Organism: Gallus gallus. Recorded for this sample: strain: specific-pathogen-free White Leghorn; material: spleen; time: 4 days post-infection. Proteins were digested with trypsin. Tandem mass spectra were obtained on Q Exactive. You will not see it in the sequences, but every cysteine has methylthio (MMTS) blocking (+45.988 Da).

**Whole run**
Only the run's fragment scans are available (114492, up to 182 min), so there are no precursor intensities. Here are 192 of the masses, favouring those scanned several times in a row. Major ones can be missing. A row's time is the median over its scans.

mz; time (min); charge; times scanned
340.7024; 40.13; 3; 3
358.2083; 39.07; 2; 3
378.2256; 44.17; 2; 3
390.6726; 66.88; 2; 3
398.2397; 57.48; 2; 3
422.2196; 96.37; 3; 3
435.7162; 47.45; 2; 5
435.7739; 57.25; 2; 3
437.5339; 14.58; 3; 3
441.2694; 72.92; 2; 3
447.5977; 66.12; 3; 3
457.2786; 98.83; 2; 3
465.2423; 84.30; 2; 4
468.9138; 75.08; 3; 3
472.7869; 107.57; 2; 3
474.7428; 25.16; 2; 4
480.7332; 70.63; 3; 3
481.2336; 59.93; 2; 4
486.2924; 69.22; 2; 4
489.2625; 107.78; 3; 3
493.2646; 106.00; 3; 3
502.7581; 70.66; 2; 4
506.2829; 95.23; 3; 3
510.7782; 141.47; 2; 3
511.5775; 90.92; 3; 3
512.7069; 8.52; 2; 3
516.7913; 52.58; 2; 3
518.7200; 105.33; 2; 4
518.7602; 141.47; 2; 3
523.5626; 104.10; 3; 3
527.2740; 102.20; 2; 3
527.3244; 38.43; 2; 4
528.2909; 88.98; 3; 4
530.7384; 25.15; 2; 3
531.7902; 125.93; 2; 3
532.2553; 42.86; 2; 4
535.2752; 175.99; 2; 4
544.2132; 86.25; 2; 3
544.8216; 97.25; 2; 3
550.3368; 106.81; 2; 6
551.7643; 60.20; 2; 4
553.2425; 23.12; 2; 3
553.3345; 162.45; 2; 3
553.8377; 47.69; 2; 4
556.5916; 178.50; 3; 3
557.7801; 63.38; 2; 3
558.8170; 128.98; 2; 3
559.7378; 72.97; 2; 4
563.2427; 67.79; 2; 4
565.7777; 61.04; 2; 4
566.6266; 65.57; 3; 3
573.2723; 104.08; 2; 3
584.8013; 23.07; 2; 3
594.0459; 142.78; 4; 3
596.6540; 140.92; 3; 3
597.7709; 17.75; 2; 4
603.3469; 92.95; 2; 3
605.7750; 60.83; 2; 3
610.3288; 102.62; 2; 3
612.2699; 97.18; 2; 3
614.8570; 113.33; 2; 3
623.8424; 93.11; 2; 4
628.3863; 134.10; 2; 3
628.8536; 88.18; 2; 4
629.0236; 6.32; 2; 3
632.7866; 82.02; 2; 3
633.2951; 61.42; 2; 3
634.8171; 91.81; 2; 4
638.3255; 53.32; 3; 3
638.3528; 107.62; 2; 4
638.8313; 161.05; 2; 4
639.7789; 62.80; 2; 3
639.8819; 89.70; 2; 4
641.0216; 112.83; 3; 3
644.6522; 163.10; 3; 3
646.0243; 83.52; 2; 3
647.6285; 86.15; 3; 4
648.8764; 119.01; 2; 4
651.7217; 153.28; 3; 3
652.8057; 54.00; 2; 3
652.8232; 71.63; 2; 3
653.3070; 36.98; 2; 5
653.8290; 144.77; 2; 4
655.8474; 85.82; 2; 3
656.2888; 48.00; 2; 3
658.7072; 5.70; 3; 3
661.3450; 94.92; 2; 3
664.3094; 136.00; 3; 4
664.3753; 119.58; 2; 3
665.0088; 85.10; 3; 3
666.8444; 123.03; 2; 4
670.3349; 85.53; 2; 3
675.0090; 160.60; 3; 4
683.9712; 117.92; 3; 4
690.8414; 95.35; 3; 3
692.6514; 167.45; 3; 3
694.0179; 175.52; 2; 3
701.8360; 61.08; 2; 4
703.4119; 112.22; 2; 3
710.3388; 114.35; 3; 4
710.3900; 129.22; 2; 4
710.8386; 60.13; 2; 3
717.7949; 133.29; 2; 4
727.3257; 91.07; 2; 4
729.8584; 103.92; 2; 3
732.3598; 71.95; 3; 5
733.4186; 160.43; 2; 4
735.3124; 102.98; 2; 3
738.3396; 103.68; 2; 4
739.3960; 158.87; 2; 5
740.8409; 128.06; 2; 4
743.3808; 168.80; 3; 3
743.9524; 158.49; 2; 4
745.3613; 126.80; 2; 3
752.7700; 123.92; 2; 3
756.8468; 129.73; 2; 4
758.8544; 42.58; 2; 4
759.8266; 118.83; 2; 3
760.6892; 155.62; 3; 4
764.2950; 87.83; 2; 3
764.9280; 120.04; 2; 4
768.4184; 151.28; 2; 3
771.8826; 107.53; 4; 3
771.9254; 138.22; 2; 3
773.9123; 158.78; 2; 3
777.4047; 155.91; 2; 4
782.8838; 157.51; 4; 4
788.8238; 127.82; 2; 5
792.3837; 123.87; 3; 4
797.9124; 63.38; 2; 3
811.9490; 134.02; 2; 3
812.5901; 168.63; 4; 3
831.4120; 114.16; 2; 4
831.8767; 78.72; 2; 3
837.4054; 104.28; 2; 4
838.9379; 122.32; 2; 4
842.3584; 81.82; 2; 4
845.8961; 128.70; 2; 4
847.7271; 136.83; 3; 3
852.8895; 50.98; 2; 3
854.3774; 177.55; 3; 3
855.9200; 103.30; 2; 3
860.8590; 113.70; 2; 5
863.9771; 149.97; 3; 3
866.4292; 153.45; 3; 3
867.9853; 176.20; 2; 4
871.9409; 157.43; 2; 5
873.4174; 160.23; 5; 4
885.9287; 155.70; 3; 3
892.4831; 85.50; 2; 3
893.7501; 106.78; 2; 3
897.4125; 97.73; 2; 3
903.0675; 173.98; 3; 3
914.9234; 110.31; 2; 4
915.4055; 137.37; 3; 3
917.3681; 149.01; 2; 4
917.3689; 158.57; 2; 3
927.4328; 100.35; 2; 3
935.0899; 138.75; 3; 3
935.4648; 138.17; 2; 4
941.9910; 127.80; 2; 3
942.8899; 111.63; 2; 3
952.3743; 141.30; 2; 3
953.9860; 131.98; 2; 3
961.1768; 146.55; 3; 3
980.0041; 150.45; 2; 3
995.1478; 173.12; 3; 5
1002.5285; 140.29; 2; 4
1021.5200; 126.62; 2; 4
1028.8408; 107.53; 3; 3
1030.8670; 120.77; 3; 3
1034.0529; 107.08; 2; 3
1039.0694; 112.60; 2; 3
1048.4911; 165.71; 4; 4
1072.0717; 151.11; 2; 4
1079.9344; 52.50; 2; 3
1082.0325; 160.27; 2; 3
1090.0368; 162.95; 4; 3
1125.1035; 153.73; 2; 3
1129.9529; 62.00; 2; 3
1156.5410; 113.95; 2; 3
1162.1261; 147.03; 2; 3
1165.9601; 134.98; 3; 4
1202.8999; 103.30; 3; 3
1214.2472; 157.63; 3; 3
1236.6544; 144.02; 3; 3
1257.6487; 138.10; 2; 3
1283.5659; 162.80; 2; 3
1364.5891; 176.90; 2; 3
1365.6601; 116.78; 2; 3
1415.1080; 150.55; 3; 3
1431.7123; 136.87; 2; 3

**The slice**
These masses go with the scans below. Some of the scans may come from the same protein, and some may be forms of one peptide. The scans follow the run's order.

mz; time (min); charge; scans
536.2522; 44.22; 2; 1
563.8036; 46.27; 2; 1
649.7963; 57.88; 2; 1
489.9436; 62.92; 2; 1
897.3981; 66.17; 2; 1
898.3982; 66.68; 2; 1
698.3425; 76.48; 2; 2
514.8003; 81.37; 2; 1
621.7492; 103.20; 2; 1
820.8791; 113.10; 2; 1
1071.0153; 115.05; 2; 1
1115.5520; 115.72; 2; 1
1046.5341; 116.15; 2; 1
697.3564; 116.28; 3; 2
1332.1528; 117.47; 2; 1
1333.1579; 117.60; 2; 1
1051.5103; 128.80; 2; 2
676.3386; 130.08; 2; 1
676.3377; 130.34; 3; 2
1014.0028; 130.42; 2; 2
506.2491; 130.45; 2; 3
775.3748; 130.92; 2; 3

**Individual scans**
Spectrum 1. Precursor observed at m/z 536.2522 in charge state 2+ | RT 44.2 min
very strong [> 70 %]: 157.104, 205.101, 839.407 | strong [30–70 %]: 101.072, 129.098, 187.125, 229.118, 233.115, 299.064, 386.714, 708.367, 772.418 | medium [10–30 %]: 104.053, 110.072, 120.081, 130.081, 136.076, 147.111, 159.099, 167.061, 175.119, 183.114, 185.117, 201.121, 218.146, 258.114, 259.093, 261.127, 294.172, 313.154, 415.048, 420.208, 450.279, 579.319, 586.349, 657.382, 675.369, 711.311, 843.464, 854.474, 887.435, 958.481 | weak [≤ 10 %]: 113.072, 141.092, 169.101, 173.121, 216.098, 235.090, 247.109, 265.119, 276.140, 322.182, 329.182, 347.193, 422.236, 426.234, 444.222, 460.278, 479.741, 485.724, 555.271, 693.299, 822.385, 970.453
Interpretation: TMMEEFRK
Match confidence: 0.99
Source protein: Eukaryotic translation initiation factor 3 subunit B (EIF3B, A0A8V0ZC55)
Identified fragments:
- imm. M, 104.053
- imm. F, 120.081
- y1, 147.111
- a2, 205.101
- y6 2+, 420.208
- y3, 450.279
- y7 2+, 485.724
- y4, 579.319
- y5, 708.367
- y6-NH3, 822.385
- y6, 839.407
- y7, 970.453

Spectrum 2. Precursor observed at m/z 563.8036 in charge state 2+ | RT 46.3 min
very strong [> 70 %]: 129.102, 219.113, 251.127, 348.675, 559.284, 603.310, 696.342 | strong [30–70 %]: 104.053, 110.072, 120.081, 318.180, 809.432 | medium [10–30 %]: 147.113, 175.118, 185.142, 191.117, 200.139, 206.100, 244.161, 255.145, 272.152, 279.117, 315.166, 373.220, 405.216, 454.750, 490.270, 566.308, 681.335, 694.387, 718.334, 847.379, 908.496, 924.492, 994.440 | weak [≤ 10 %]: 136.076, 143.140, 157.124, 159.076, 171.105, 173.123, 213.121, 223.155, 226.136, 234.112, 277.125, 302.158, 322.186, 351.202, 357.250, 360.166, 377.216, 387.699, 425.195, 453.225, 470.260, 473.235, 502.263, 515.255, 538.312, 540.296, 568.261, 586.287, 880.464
Interpretation: FAVLHGETPR
Match confidence: 0.99
Source protein: Eukaryotic translation initiation factor 3 subunit B (EIF3B, A0A8V0ZC55)
Identified fragments:
- imm. H, 110.072
- imm. F, 120.081
- y1, 175.118
- a2, 191.117
- b2, 219.113
- y2-NH3, 255.145
- b3, 318.180
- y6 2+, 348.675
- y3, 373.220
- y7 2+, 405.216
- y8 2+, 454.750
- y9 2+, 490.270
- y4, 502.263
- y5, 559.284
- y6, 696.342
- y7, 809.432
- y8, 908.496
Probable second peptide in the scan: MFEDPETTR [z=2] - b2 279.117, y3 377.216, y5 603.310, y6 718.334, y7 847.379

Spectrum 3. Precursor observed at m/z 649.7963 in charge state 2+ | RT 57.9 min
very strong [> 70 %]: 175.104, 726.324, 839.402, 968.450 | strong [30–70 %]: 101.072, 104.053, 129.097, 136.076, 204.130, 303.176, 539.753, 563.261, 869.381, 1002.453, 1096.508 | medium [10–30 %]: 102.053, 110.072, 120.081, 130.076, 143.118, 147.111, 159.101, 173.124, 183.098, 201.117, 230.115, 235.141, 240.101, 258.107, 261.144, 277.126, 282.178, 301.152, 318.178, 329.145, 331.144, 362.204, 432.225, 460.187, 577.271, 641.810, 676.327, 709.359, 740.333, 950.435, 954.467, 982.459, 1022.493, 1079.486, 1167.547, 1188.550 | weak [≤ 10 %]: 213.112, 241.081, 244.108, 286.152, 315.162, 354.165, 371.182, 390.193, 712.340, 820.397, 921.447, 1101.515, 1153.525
Interpretation: MAQELYMEQR
Match confidence: 0.99
Source protein: Eukaryotic translation initiation factor 3 subunit B (EIF3B, A0A8V0ZC55)
Identified fragments:
- imm. Q, 101.072
- imm. M, 104.053
- imm. Y, 136.076
- int(QE-CO), 230.115
- int(QE), 258.107
- y2-NH3, 286.152
- y2, 303.176
- int(AQE), 329.145
- b3, 331.144
- y3, 432.225
- b4, 460.187
- y8-H2O 2+, 539.753
- y4, 563.261
- y5, 726.324
- y6, 839.402
- y7-H2O, 950.435
- y7, 968.450
- y8-NH3, 1079.486
- y8, 1096.508
- y9, 1167.547

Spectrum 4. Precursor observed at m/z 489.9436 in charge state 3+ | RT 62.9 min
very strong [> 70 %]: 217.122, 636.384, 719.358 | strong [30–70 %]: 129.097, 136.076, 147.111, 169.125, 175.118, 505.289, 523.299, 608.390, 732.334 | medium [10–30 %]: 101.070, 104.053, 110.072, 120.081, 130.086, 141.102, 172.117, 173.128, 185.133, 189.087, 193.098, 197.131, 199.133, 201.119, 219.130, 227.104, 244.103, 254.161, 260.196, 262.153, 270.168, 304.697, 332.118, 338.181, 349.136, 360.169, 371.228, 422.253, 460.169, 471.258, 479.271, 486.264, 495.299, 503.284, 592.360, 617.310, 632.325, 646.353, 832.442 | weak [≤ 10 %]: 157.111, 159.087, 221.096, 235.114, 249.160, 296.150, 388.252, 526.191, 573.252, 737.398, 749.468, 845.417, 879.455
Interpretation: PRPATLLSEDQIK
Match confidence: 0.99
Source protein: Eukaryotic translation initiation factor 3 subunit B (EIF3B, A0A8V0ZC55)
Identified fragments:
- imm. Q, 101.070
- y1-NH3, 130.086
- y1, 147.111
- b2, 254.161
- y2, 260.196
- b5 2+, 262.153
- y3-NH3, 371.228
- y3, 388.252
- b4, 422.253
- int(SEDQ), 460.169
- y4, 503.284
- b5-H2O, 505.289
- b5, 523.299
- a6, 608.390
- y5, 632.325
- b6, 636.384
- y6, 719.358
- b7, 749.468
- y7, 832.442

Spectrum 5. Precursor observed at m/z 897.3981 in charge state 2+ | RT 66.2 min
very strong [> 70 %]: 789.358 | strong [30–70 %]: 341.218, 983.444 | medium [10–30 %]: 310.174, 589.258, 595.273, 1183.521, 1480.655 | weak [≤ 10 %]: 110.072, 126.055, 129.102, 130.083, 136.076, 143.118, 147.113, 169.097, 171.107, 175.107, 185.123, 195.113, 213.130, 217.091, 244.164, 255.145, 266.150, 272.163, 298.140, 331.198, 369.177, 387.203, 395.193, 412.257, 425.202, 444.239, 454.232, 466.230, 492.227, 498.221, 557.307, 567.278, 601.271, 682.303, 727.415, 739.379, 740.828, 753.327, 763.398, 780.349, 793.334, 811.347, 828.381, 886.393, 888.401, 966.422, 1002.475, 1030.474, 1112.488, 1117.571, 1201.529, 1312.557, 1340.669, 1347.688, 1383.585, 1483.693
Interpretation: SEPPAEAEPPAEPCAPR
Match confidence: 0.99
Source protein: Eukaryotic translation initiation factor 3 subunit B (EIF3B, A0A8V0ZC55)
Identified fragments:
- int(PA), 169.097
- int(PP), 195.113
- y2-NH3, 255.145
- int(PPA), 266.150
- int(PAE), 298.140
- int(PAEA), 369.177
- int(EPPA), 395.193
- int(PPAEA), 466.230
- y9 2+, 492.227
- int(PAEAE), 498.221
- y5, 589.258
- int(PPAEAE), 595.273
- b7, 682.303
- y14 2+, 740.828
- y15-H2O 2+, 780.349
- y15 2+, 789.358
- b8-H2O, 793.334
- b8, 811.347
- y8, 886.393
- y9-NH3, 966.422
- y9, 983.444
- y10, 1112.488
- y11, 1183.521
- y12, 1312.557
- y14, 1480.655
Probable second peptide in the scan: MAPYRGPDAAPGALDYK [z=2] - y1 147.113, y2 310.174, y3 425.202, y7 763.398, b8 888.401, b10 1030.474, b15 1483.693

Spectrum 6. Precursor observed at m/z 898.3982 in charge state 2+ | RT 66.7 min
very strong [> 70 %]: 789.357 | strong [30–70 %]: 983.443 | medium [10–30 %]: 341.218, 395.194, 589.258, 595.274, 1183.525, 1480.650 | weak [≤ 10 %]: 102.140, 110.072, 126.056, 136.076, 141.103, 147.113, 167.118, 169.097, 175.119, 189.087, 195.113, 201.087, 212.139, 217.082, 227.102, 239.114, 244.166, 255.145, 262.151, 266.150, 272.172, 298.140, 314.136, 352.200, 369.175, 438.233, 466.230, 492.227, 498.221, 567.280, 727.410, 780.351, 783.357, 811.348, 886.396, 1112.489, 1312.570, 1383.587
Interpretation: SEPPAEAEPPAEPCAPR as its M+2 isotope
Match confidence: 0.99
Source protein: Eukaryotic translation initiation factor 3 subunit B (EIF3B, A0A8V0ZC55)
Identified fragments:
- int(PA-CO), 141.103
- int(PP-CO), 167.118
- int(PA), 169.097
- y1, 175.119
- a2, 189.087
- int(PP), 195.113
- int(AE), 201.087
- b2, 217.082
- int(EP), 227.102
- y2-NH3, 255.145
- int(PPA), 266.150
- y2, 272.172
- int(PAE), 298.140
- b3, 314.136
- int(PAEA), 369.175
- int(EPPA), 395.194
- int(PPAEA), 466.230
- y9 2+, 492.227
- int(PAEAE), 498.221
- y5, 589.258
- int(PPAEAE), 595.274
- y15-H2O 2+, 780.351
- a8, 783.357
- y15 2+, 789.357
- b8, 811.348
- y8, 886.396
- y9, 983.443
- y10, 1112.489
- y11, 1183.525
- y12, 1312.570
- y14, 1480.650

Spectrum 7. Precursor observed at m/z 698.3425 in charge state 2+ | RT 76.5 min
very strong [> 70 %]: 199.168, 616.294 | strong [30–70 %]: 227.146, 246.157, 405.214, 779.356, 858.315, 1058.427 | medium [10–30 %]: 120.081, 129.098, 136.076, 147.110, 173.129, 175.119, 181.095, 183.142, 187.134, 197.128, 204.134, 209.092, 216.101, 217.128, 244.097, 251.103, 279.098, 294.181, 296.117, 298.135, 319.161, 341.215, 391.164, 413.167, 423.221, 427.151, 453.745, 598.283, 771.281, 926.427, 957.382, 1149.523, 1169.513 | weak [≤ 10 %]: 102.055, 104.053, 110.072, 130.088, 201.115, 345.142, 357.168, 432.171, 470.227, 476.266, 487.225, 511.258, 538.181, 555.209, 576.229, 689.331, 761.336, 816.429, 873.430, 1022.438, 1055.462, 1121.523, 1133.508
Interpretation: IINEFYPEADGK
Match confidence: 0.99
Source protein: Eukaryotic translation initiation factor 3 subunit B (EIF3B, A0A8V0ZC55)
Identified fragments:
- imm. E, 102.055
- imm. F, 120.081
- y1-NH3, 130.088
- imm. Y, 136.076
- y1, 147.110
- y2, 204.134
- y3, 319.161
- b3, 341.215
- int(NEF), 391.164
- int(PEAD), 413.167
- y6-H2O, 598.283
- y6, 616.294
- parent-H2O 2+, 689.331
- y7-H2O, 761.336
- y7, 779.356
- y8, 926.427
- y9, 1055.462
- y10, 1169.513
Probable second peptide in the scan: EPITVSSEQMCK [z=2] - y3 427.151, y4 555.209, y6 771.281, y7 858.315, y8 957.382, y9 1058.427

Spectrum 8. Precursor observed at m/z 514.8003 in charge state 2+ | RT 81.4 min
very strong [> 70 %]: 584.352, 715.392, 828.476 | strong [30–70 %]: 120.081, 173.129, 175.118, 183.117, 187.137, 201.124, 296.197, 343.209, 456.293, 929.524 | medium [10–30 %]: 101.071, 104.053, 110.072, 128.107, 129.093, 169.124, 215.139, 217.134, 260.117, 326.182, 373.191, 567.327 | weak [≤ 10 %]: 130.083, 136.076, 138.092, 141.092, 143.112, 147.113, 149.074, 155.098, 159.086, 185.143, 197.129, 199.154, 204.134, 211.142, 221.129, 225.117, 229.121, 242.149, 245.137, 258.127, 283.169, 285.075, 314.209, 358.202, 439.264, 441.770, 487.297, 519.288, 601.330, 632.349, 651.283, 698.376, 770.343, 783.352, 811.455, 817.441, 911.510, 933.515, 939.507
Interpretation: VTLMQLPAR
Match confidence: 0.99
Source protein: Eukaryotic translation initiation factor 3 subunit B (EIF3B, A0A8V0ZC55)
Identified fragments:
- imm. Q, 101.071
- imm. M, 104.053
- a2, 173.129
- y1, 175.118
- int(TL-H2O), 197.129
- b2, 201.124
- int(TL), 215.139
- int(QL), 242.149
- b3-H2O, 296.197
- b3, 314.209
- y3-NH3, 326.182
- y3, 343.209
- y6 2+, 358.202
- int(LMQ), 373.191
- y4-NH3, 439.264
- y4, 456.293
- y5-NH3, 567.327
- y5, 584.352
- y6, 715.392
- y7-NH3, 811.455
- y7, 828.476
- y8-H2O, 911.510
- y8, 929.524

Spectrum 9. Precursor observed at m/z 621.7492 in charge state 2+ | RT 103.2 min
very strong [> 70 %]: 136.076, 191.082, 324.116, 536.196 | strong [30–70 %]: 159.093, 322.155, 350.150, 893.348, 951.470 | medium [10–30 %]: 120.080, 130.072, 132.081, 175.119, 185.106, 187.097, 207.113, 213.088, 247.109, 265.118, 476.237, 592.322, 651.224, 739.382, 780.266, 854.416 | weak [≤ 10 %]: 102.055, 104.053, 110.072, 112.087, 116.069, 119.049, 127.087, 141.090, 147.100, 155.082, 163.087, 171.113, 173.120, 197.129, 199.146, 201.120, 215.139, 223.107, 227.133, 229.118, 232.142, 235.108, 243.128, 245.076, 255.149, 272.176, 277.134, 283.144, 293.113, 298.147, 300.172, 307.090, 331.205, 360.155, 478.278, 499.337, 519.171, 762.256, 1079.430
Interpretation: YWLEDPDCR
Match confidence: 0.99
Source protein: Eukaryotic translation initiation factor 3 subunit B (EIF3B, A0A8V0ZC55)
Identified fragments:
- imm. E, 102.055
- imm. R-NH3, 112.087
- imm. Y, 136.076
- imm. W, 159.093
- y1, 175.119
- int(DP), 213.088
- int(ED), 245.076
- int(WL-CO), 272.176
- int(WL), 300.172
- y2-NH3, 307.090
- a2, 322.155
- y2, 324.116
- b2, 350.150
- y4-NH3, 519.171
- y4, 536.196
- y5, 651.224
- y6-H2O, 762.256
- y6, 780.266
- y7, 893.348
- y8, 1079.430
Probable second peptide in the scan: EYPDFNFVGR [z=2] - y2 232.142, b2 293.113, y4 478.278, y5 592.322, y7 854.416, y8 951.470

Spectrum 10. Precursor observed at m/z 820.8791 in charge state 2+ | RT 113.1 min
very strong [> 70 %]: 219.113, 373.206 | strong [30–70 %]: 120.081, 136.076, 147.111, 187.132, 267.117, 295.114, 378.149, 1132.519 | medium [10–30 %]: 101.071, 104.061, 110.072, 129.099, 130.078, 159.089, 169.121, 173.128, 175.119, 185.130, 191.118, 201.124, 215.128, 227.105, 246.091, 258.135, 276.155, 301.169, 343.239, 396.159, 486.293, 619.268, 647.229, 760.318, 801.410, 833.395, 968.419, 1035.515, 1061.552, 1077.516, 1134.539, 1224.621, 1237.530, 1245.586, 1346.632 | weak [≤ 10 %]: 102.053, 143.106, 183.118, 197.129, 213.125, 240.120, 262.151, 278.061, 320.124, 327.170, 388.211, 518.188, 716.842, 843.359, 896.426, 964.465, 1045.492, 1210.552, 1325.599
Interpretation: YMTISDEWEIPEK
Match confidence: 0.99
Source protein: Eukaryotic translation initiation factor 3 subunit B (EIF3B, A0A8V0ZC55)
Identified fragments:
- imm. Y, 136.076
- y1, 147.111
- a2, 267.117
- y2, 276.155
- b2, 295.114
- y3, 373.206
- b3-H2O, 378.149
- b3, 396.159
- y4, 486.293
- int(SDEW), 518.188
- y6, 801.410
- y8, 1045.492
- y9, 1132.519
- y10, 1245.586
- y11, 1346.632

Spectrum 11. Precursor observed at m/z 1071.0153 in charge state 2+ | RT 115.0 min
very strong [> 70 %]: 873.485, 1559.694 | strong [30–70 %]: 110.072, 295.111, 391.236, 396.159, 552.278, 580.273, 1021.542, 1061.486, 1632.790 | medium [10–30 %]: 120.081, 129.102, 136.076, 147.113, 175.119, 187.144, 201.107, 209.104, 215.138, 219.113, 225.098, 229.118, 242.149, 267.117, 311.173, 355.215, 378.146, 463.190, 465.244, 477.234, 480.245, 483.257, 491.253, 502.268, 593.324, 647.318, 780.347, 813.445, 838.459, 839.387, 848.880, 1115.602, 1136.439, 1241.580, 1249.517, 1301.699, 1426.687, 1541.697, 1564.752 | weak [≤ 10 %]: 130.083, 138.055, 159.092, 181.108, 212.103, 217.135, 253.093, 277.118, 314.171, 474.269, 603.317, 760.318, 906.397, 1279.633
Compared with scan 10, this peptide measures about 500.27 Da heavier. The peaks in common include scan 10's b2, b3 and y1. Moved by the same mass: that scan's y3 to 873.485 (y7 here), y6 to 1301.699 (y10 here), y9 to 1632.790 (y13 here).
Interpretation: YMTISDEWEIPEKQPFK
Match confidence: 0.99
Source protein: Eukaryotic translation initiation factor 3 subunit B (EIF3B, A0A8V0ZC55)
Identified fragments:
- imm. F, 120.081
- y1-H2O, 129.102
- imm. Y, 136.076
- y1, 147.113
- imm. W, 159.092
- a2, 267.117
- b2, 295.111
- b3-H2O, 378.146
- y3, 391.236
- b3, 396.159
- int(PEKQ), 483.257
- y4-NH3, 502.268
- y7, 873.485
- y9, 1115.602
- y10, 1301.699
- y13, 1632.790

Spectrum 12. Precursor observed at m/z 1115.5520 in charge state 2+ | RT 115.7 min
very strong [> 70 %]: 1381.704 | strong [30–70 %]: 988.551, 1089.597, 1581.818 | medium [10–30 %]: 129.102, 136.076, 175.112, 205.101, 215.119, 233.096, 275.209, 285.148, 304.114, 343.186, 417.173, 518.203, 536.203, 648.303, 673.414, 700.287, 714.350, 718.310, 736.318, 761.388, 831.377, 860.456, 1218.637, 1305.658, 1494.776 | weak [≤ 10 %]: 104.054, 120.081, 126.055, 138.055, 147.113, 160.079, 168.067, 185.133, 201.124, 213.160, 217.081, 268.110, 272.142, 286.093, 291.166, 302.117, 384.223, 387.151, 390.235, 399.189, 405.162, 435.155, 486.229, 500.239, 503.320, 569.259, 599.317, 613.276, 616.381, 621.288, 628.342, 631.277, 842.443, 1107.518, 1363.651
Interpretation: MTSDTLSIYETPSMGLLDKK
Match confidence: 0.99
Source protein: Eukaryotic translation initiation factor 3 subunit B (EIF3B, A0A8V0ZC55)
Identified fragments:
- imm. M, 104.054
- y1-H2O, 129.102
- imm. Y, 136.076
- y1, 147.113
- int(LS), 201.124
- a2, 205.101
- int(DT), 217.081
- b2, 233.096
- y2, 275.209
- b3-H2O, 302.117
- int(TSD), 304.114
- y3, 390.235
- int(TSDT), 405.162
- b4, 435.155
- y4, 503.320
- b5, 536.203
- b6-H2O, 631.277
- b7-H2O, 718.310
- b7, 736.318
- y9, 988.551
- y10, 1089.597
- y11, 1218.637
- y12, 1381.704
- y13, 1494.776
- y14, 1581.818

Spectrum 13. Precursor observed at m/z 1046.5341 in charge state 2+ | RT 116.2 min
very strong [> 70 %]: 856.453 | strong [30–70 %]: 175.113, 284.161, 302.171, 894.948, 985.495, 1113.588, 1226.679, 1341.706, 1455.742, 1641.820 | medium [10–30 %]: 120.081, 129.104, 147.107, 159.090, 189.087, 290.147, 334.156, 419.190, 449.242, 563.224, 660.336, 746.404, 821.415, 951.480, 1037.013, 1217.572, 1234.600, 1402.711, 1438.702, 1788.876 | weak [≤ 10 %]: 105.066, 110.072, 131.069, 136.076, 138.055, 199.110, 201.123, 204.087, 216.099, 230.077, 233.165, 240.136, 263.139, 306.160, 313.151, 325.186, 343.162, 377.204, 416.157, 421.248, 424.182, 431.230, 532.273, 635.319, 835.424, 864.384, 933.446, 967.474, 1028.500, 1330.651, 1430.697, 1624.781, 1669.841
Interpretation: TSIFWNDIKEPVQIEDR as its M+2 isotope
Match confidence: 0.99
Source protein: Eukaryotic translation initiation factor 3 subunit B (EIF3B, A0A8V0ZC55)
Identified fragments:
- imm. F, 120.081
- imm. W, 159.090
- b2, 189.087
- int(SI), 201.123
- int(ND), 230.077
- b3-H2O, 284.161
- y2, 290.147
- b3, 302.171
- int(FW-CO), 306.160
- int(PVQ), 325.186
- int(FW), 334.156
- int(NDI), 343.162
- int(WND), 416.157
- y3, 419.190
- a4, 421.248
- b4-H2O, 431.230
- b4, 449.242
- y4, 532.273
- int(FWND), 563.224
- b5, 635.319
- y5, 660.336
- y13 2+, 821.415
- y7, 856.453
- b7, 864.384
- y14 2+, 894.948
- y15 2+, 951.480
- y8-H2O, 967.474
- y8, 985.495
- parent-NH3 2+, 1037.013
- y9, 1113.588
- b10-NH3, 1217.572
- y10, 1226.679
- b10, 1234.600
- y11, 1341.706
- y12-NH3, 1438.702
- y12, 1455.742
- y13-NH3, 1624.781
- y13, 1641.820
- y14, 1788.876

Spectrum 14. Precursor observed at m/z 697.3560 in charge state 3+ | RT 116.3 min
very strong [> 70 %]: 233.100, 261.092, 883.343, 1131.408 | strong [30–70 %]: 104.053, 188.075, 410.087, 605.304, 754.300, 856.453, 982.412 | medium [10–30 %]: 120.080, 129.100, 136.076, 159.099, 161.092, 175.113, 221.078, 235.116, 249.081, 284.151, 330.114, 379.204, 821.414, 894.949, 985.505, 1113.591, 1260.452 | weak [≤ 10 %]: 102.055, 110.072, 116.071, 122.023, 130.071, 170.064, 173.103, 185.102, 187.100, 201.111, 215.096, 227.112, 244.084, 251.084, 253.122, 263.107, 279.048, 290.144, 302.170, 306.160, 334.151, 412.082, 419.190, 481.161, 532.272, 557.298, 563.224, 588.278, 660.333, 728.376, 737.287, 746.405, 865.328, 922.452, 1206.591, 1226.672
Interpretation: TSIFWNDIKEPVQIEDR
Match confidence: 0.99
Source protein: Eukaryotic translation initiation factor 3 subunit B (EIF3B, A0A8V0ZC55)
Identified fragments:
- imm. E, 102.055
- imm. F, 120.080
- a2, 161.092
- y2, 290.144
- b3, 302.170
- y3, 419.190
- y4, 532.272
- y9 2+, 557.298
- y5, 660.333
- y12 2+, 728.376
- y13 2+, 821.414
- y7, 856.453
- y14 2+, 894.949
- y8, 985.505
- y9, 1113.591
- y10, 1226.672

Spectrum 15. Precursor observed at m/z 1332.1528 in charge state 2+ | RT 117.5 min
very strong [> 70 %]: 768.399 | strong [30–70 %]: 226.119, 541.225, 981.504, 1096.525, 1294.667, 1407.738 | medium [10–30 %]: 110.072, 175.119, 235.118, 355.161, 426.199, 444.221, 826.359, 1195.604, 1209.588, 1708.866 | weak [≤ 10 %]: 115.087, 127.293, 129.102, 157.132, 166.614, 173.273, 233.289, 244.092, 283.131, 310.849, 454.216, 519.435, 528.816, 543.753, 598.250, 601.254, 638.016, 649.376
Interpretation: DQPQEADGIDSVIVVDNVPQVGPDR as its M+1 isotope
Match confidence: 0.90
Source protein: Eukaryotic translation initiation factor 3 subunit B (EIF3B, A0A8V0ZC55)
Identified fragments:
- y1, 175.119
- int(QP), 226.119
- b2, 244.092
- int(PQE), 355.161
- int(PQEA), 426.199
- y4, 444.221
- int(PQEAD), 541.225
- b5, 598.250
- y7, 768.399
- y9, 981.504
- y10, 1096.525
- y11, 1195.604
- y12, 1294.667
- y13, 1407.738
- y16, 1708.866

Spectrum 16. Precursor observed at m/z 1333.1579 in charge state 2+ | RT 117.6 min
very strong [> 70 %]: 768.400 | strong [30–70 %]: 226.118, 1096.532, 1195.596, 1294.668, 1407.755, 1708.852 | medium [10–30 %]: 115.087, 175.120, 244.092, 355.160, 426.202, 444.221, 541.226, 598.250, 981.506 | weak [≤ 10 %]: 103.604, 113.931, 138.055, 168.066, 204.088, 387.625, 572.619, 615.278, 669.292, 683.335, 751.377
Interpretation: DQPQEADGIDSVIVVDNVPQVGPDR as its M+3 isotope
Match confidence: 0.90
Source protein: Eukaryotic translation initiation factor 3 subunit B (EIF3B, A0A8V0ZC55)
Identified fragments:
- y1, 175.120
- int(QP), 226.118
- b2, 244.092
- int(PQE), 355.160
- y4-H2O, 426.202
- y4, 444.221
- int(PQEAD), 541.226
- b5, 598.250
- b6, 669.292
- y7-NH3, 751.377
- y7, 768.400
- y9, 981.506
- y10, 1096.532
- y11, 1195.596
- y12, 1294.668
- y13, 1407.755

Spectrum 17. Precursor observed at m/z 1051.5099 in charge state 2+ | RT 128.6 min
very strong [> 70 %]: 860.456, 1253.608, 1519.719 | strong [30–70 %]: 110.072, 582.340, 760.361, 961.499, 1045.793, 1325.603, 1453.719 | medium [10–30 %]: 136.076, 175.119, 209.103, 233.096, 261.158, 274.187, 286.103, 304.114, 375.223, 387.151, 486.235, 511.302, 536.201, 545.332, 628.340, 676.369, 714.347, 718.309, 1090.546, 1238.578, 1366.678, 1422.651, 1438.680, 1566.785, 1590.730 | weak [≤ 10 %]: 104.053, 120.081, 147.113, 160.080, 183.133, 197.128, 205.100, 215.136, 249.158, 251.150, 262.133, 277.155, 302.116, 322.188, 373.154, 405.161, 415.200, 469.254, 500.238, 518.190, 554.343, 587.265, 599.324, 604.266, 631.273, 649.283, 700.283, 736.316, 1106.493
Relative to scan 12, this peptide measures about 128.08 Da lighter. Shared peaks include scan 12's b2, b5, b7 and y1. Shifted by that mass: that scan's y9 to 860.456 (y8 here), y10 to 961.499 (y9 here), y11 to 1090.546 (y10 here), y12 to 1253.608 (y11 here), y13 to 1366.678 (y12 here).
Interpretation: MTSDTLSIYETPSMGLLDK
Match confidence: 0.99
Source protein: Eukaryotic translation initiation factor 3 subunit B (EIF3B, A0A8V0ZC55)
Identified fragments:
- imm. M, 104.053
- imm. Y, 136.076
- y1, 147.113
- a2, 205.100
- b2, 233.096
- int(IY-CO), 249.158
- int(IY), 277.155
- int(TSD-H2O), 286.103
- b3-H2O, 302.116
- int(TSD), 304.114
- int(PSMG), 373.154
- y3, 375.223
- int(TSDT), 405.161
- int(PSMGL), 486.235
- b5-H2O, 518.190
- b5, 536.201
- y5, 545.332
- int(PSMGLL), 599.324
- b6-H2O, 631.273
- b6, 649.283
- y6, 676.369
- b7-H2O, 718.309
- b7, 736.316
- y8, 860.456
- y9, 961.499
- y10, 1090.546
- y11, 1253.608
- y12, 1366.678
- y13, 1453.719
- y14, 1566.785

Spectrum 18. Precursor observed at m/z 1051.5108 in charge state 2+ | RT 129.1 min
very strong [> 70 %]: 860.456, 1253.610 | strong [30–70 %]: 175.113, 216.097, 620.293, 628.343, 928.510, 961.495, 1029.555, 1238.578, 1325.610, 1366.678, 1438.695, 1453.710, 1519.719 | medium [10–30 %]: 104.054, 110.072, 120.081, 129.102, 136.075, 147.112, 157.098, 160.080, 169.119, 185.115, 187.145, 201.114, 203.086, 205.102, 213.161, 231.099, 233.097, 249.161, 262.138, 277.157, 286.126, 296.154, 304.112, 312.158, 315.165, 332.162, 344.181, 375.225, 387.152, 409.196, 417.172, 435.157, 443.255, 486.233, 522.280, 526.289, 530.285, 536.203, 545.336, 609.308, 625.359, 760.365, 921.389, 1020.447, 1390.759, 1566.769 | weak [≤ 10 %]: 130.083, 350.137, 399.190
The same precursor as scan 17. Recurring here: scan 17's y1, y3, y5, y8, y9, y11, y12 and y13.
Interpretation: MTSDTLSIYETPSMGLLDK
Match confidence: 0.90
Source protein: Eukaryotic translation initiation factor 3 subunit B (EIF3B, A0A8V0ZC55)
Identified fragments:
- imm. M, 104.054
- y1-H2O, 129.102
- imm. Y, 136.075
- y1, 147.112
- a2, 205.102
- b2, 233.097
- y2, 262.138
- int(TSD), 304.112
- y3, 375.225
- b4, 435.157
- b5, 536.203
- y5, 545.336
- y8, 860.456
- y9, 961.495
- y11, 1253.610
- y12, 1366.678
- y13, 1453.710

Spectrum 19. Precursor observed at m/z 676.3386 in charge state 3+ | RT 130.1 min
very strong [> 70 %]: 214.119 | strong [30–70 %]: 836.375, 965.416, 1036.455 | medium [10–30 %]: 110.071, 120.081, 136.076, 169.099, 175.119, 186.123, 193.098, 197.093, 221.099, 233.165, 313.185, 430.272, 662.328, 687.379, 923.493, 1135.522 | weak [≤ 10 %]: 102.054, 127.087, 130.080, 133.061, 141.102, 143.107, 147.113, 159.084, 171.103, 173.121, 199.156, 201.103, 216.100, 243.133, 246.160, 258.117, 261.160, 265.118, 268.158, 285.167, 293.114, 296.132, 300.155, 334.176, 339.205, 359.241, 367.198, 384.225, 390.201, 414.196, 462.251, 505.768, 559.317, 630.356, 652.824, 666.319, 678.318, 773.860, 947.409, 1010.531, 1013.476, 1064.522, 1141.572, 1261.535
Interpretation: GYIFLEYMSPSHAVDAVK
Match confidence: 0.90
Source protein: Eukaryotic translation initiation factor 3 subunit B (EIF3B, A0A8V0ZC55)
Identified fragments:
- imm. E, 102.054
- imm. H, 110.071
- imm. F, 120.081
- imm. Y, 136.076
- y1, 147.113
- a2, 193.098
- b3, 334.176
- y9 2+, 462.251
- y10 2+, 505.768
- y12 2+, 652.824
- y9, 923.493
- y10, 1010.531
- y11, 1141.572
Probable second peptide in the scan: VNVAECGAEALAR [z=2] - y1 175.119, b2 214.119, b3 313.185, y3 359.241, b4 384.225, y5 559.317, y6 630.356, y7 687.379, y8 836.375, y9 965.416, y10 1036.455, y11 1135.522

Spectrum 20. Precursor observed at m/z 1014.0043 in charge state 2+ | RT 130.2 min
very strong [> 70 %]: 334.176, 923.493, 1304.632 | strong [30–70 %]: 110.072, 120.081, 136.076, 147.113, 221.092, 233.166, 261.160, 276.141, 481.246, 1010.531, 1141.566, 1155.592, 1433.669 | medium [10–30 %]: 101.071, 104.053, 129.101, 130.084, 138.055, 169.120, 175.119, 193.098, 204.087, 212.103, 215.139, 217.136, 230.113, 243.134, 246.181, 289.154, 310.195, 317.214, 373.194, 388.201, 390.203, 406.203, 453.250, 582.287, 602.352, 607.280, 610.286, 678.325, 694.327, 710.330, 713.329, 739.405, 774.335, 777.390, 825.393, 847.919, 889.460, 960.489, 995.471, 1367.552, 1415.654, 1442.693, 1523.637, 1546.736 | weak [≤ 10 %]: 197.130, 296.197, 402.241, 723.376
Same neutral mass as scan 19, in a different charge state and at about the same time. The peaks in common include that scan's b3, y1, y9, y10 and y11.
Interpretation: GYIFLEYMSPSHAVDAVK
Match confidence: 0.99
Source protein: Eukaryotic translation initiation factor 3 subunit B (EIF3B, A0A8V0ZC55)
Identified fragments:
- imm. M, 104.053
- imm. H, 110.072
- imm. F, 120.081
- y1-H2O, 129.101
- imm. Y, 136.076
- y1, 147.113
- a2, 193.098
- int(LE-CO), 215.139
- b2, 221.092
- int(IF-CO), 233.166
- int(LE), 243.134
- y2, 246.181
- int(IF), 261.160
- y3, 317.214
- b3, 334.176
- int(FLE), 390.203
- y9-H2O 2+, 453.250
- b4, 481.246
- y6, 602.352
- int(PSHAVD), 607.280
- b12 2+, 713.329
- b6, 723.376
- y7, 739.405
- y9, 923.493
- y10, 1010.531
- y11, 1141.566
- y12, 1304.632
- y13-H2O, 1415.654
- y13, 1433.669

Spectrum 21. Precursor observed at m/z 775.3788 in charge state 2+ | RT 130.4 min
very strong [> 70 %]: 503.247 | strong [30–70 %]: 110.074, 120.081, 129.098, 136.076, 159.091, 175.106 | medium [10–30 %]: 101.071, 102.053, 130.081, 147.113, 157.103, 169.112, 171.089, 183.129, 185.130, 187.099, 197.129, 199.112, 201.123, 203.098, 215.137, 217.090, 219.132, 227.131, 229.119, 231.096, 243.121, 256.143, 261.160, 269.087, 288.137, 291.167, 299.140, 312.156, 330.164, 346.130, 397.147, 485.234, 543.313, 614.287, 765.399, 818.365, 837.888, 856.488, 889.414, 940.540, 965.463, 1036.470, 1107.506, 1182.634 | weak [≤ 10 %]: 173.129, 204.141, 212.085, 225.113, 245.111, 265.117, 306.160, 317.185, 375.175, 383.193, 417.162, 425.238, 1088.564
Interpretation: ESIIAFAWEPN(deam)GSK
Match confidence: 0.98
Source protein: Eukaryotic translation initiation factor 3 subunit B (EIF3B, A0A8V0ZC55)
Identified fragments:
- a1, 102.053
- imm. F, 120.081
- y1, 147.113
- imm. W, 159.091
- y3, 291.167
- b3-H2O, 312.156
- b3, 330.164
- b4-H2O, 425.238
- y5-H2O, 485.234
- y5, 503.247
- y6-H2O, 614.287
- y7, 818.365
- y8, 889.414
- y9, 1036.470
- y10, 1107.506

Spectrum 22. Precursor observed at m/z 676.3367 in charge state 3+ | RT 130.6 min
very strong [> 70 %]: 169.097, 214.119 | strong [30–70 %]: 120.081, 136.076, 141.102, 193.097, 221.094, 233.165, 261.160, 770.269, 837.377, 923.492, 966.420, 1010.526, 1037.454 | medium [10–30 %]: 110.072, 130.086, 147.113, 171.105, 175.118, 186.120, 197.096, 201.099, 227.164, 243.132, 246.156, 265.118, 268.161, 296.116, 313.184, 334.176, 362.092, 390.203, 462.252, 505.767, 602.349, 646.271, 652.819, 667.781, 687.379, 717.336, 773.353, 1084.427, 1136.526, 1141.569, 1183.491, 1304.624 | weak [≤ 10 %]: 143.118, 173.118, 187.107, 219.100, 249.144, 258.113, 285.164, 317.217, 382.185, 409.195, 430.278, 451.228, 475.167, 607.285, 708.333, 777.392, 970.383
The same precursor as scan 19. Recurring here: that scan's b3, y1, y9, y9 2+, y10, y10 2+, y11 and y12 2+.
Interpretation: GYIFLEYMSPSHAVDAVK
Match confidence: 0.99
Source protein: Eukaryotic translation initiation factor 3 subunit B (EIF3B, A0A8V0ZC55)
Identified fragments:
- imm. H, 110.072
- imm. F, 120.081
- y1-NH3, 130.086
- imm. Y, 136.076
- y1, 147.113
- a2, 193.097
- b2, 221.094
- y3, 317.217
- b3, 334.176
- int(FLE), 390.203
- y9 2+, 462.252
- y10 2+, 505.767
- y6, 602.349
- int(PSHAVD), 607.285
- y12 2+, 652.819
- y13-H2O 2+, 708.333
- y13 2+, 717.336
- y9, 923.492
- y10, 1010.526
- y11, 1141.569
- y12, 1304.624

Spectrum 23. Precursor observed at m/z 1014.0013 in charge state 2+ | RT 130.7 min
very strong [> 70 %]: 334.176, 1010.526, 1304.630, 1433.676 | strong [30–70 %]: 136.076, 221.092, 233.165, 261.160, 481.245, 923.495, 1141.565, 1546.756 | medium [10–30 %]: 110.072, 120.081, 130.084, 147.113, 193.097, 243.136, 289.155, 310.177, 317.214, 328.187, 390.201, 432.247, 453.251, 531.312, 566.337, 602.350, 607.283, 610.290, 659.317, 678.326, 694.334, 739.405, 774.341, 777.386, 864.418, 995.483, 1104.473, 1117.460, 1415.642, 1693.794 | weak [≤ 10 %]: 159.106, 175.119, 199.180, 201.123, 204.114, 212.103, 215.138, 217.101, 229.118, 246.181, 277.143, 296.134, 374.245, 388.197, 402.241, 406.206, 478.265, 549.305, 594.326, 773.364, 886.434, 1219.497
The same neutral mass as scan 22, at another charge and at about the same time. Recurring here: that scan's b3, y1, y3, y6, y9, y10, y11 and y12.
Interpretation: GYIFLEYMSPSHAVDAVK
Match confidence: 0.99
Source protein: Eukaryotic translation initiation factor 3 subunit B (EIF3B, A0A8V0ZC55)
Identified fragments:
- imm. H, 110.072
- imm. F, 120.081
- y1-NH3, 130.084
- imm. Y, 136.076
- y1, 147.113
- a2, 193.097
- int(LE-CO), 215.138
- b2, 221.092
- int(IF-CO), 233.165
- int(LE), 243.136
- y2, 246.181
- int(IF), 261.160
- int(SHA), 296.134
- y3, 317.214
- b3, 334.176
- int(IFL), 374.245
- int(FLE), 390.201
- y4, 432.247
- a4, 453.251
- b4, 481.245
- y5, 531.312
- a5, 566.337
- b5, 594.326
- y6, 602.350
- int(PSHAVD), 607.283
- y7, 739.405
- b7, 886.434
- y9, 923.495
- y10, 1010.526
- y11, 1141.565
- y12, 1304.630
- y13, 1433.676
- y14, 1546.756

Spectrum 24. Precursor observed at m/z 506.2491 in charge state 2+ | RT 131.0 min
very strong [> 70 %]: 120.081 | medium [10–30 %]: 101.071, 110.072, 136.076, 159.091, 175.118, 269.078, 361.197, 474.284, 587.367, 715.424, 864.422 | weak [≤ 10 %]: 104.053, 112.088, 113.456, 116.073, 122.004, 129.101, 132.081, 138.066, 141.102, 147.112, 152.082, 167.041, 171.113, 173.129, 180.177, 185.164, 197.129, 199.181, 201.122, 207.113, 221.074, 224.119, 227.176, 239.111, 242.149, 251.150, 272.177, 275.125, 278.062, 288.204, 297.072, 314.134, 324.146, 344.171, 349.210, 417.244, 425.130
Interpretation: FCQLLWR
Match confidence: 0.99
Source protein: Eukaryotic translation initiation factor 3 subunit B (EIF3B, A0A8V0ZC55)
Identified fragments:
- imm. Q, 101.071
- imm. R-NH3, 112.088
- imm. F, 120.081
- imm. W, 159.091
- y1, 175.118
- int(LL-CO), 199.181
- int(LL), 227.176
- int(QL), 242.149
- a2, 269.078
- int(CQ), 278.062
- b2, 297.072
- y2-NH3, 344.171
- y2, 361.197
- b3, 425.130
- y3, 474.284
- y4, 587.367
- y5, 715.424
- y6, 864.422

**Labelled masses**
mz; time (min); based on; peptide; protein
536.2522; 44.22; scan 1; TMMEEFRK; EIF3B
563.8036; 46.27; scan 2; FAVLHGETPR; EIF3B
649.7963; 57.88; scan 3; MAQELYMEQR; EIF3B
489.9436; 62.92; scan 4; PRPATLLSEDQIK; EIF3B
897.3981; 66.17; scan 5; SEPPAEAEPPAEPCAPR; EIF3B
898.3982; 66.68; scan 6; SEPPAEAEPPAEPCAPR as its M+2 isotope; EIF3B
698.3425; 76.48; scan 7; IINEFYPEADGK; EIF3B
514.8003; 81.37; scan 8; VTLMQLPAR; EIF3B
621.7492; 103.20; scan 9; YWLEDPDCR; EIF3B
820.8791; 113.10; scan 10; YMTISDEWEIPEK; EIF3B
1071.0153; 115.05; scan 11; YMTISDEWEIPEKQPFK; EIF3B
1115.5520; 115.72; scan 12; MTSDTLSIYETPSMGLLDKK; EIF3B
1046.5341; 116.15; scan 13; TSIFWNDIKEPVQIEDR as its M+2 isotope; EIF3B
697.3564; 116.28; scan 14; TSIFWNDIKEPVQIEDR; EIF3B
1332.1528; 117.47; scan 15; DQPQEADGIDSVIVVDNVPQVGPDR as its M+1 isotope; EIF3B
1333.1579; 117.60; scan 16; DQPQEADGIDSVIVVDNVPQVGPDR as its M+3 isotope; EIF3B
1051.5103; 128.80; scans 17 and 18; MTSDTLSIYETPSMGLLDK; EIF3B
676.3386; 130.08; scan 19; GYIFLEYMSPSHAVDAVK; EIF3B
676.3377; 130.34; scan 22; GYIFLEYMSPSHAVDAVK; EIF3B
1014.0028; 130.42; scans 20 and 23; GYIFLEYMSPSHAVDAVK; EIF3B
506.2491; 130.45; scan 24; FCQLLWR; EIF3B
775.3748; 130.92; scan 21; ESIIAFAWEPN(deam)GSK; EIF3B

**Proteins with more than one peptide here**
- Scans 1, 2, 3, 4, 5, 6, 7, 8, 9, 10, 11, 12, 13, 14, 15, 16, 17, 18, 19, 20, 21, 22, 23 and 24: 17 peptides of Eukaryotic translation initiation factor 3 subunit B (EIF3B, A0A8V0ZC55). These scans cover residues 105-121, 159-183, 201-212, 215-232, 256-272, 279-287, 300-316, 425-444, 477-485, 547-570, 683-702, 736-743 and 747-756 of its 798 residues.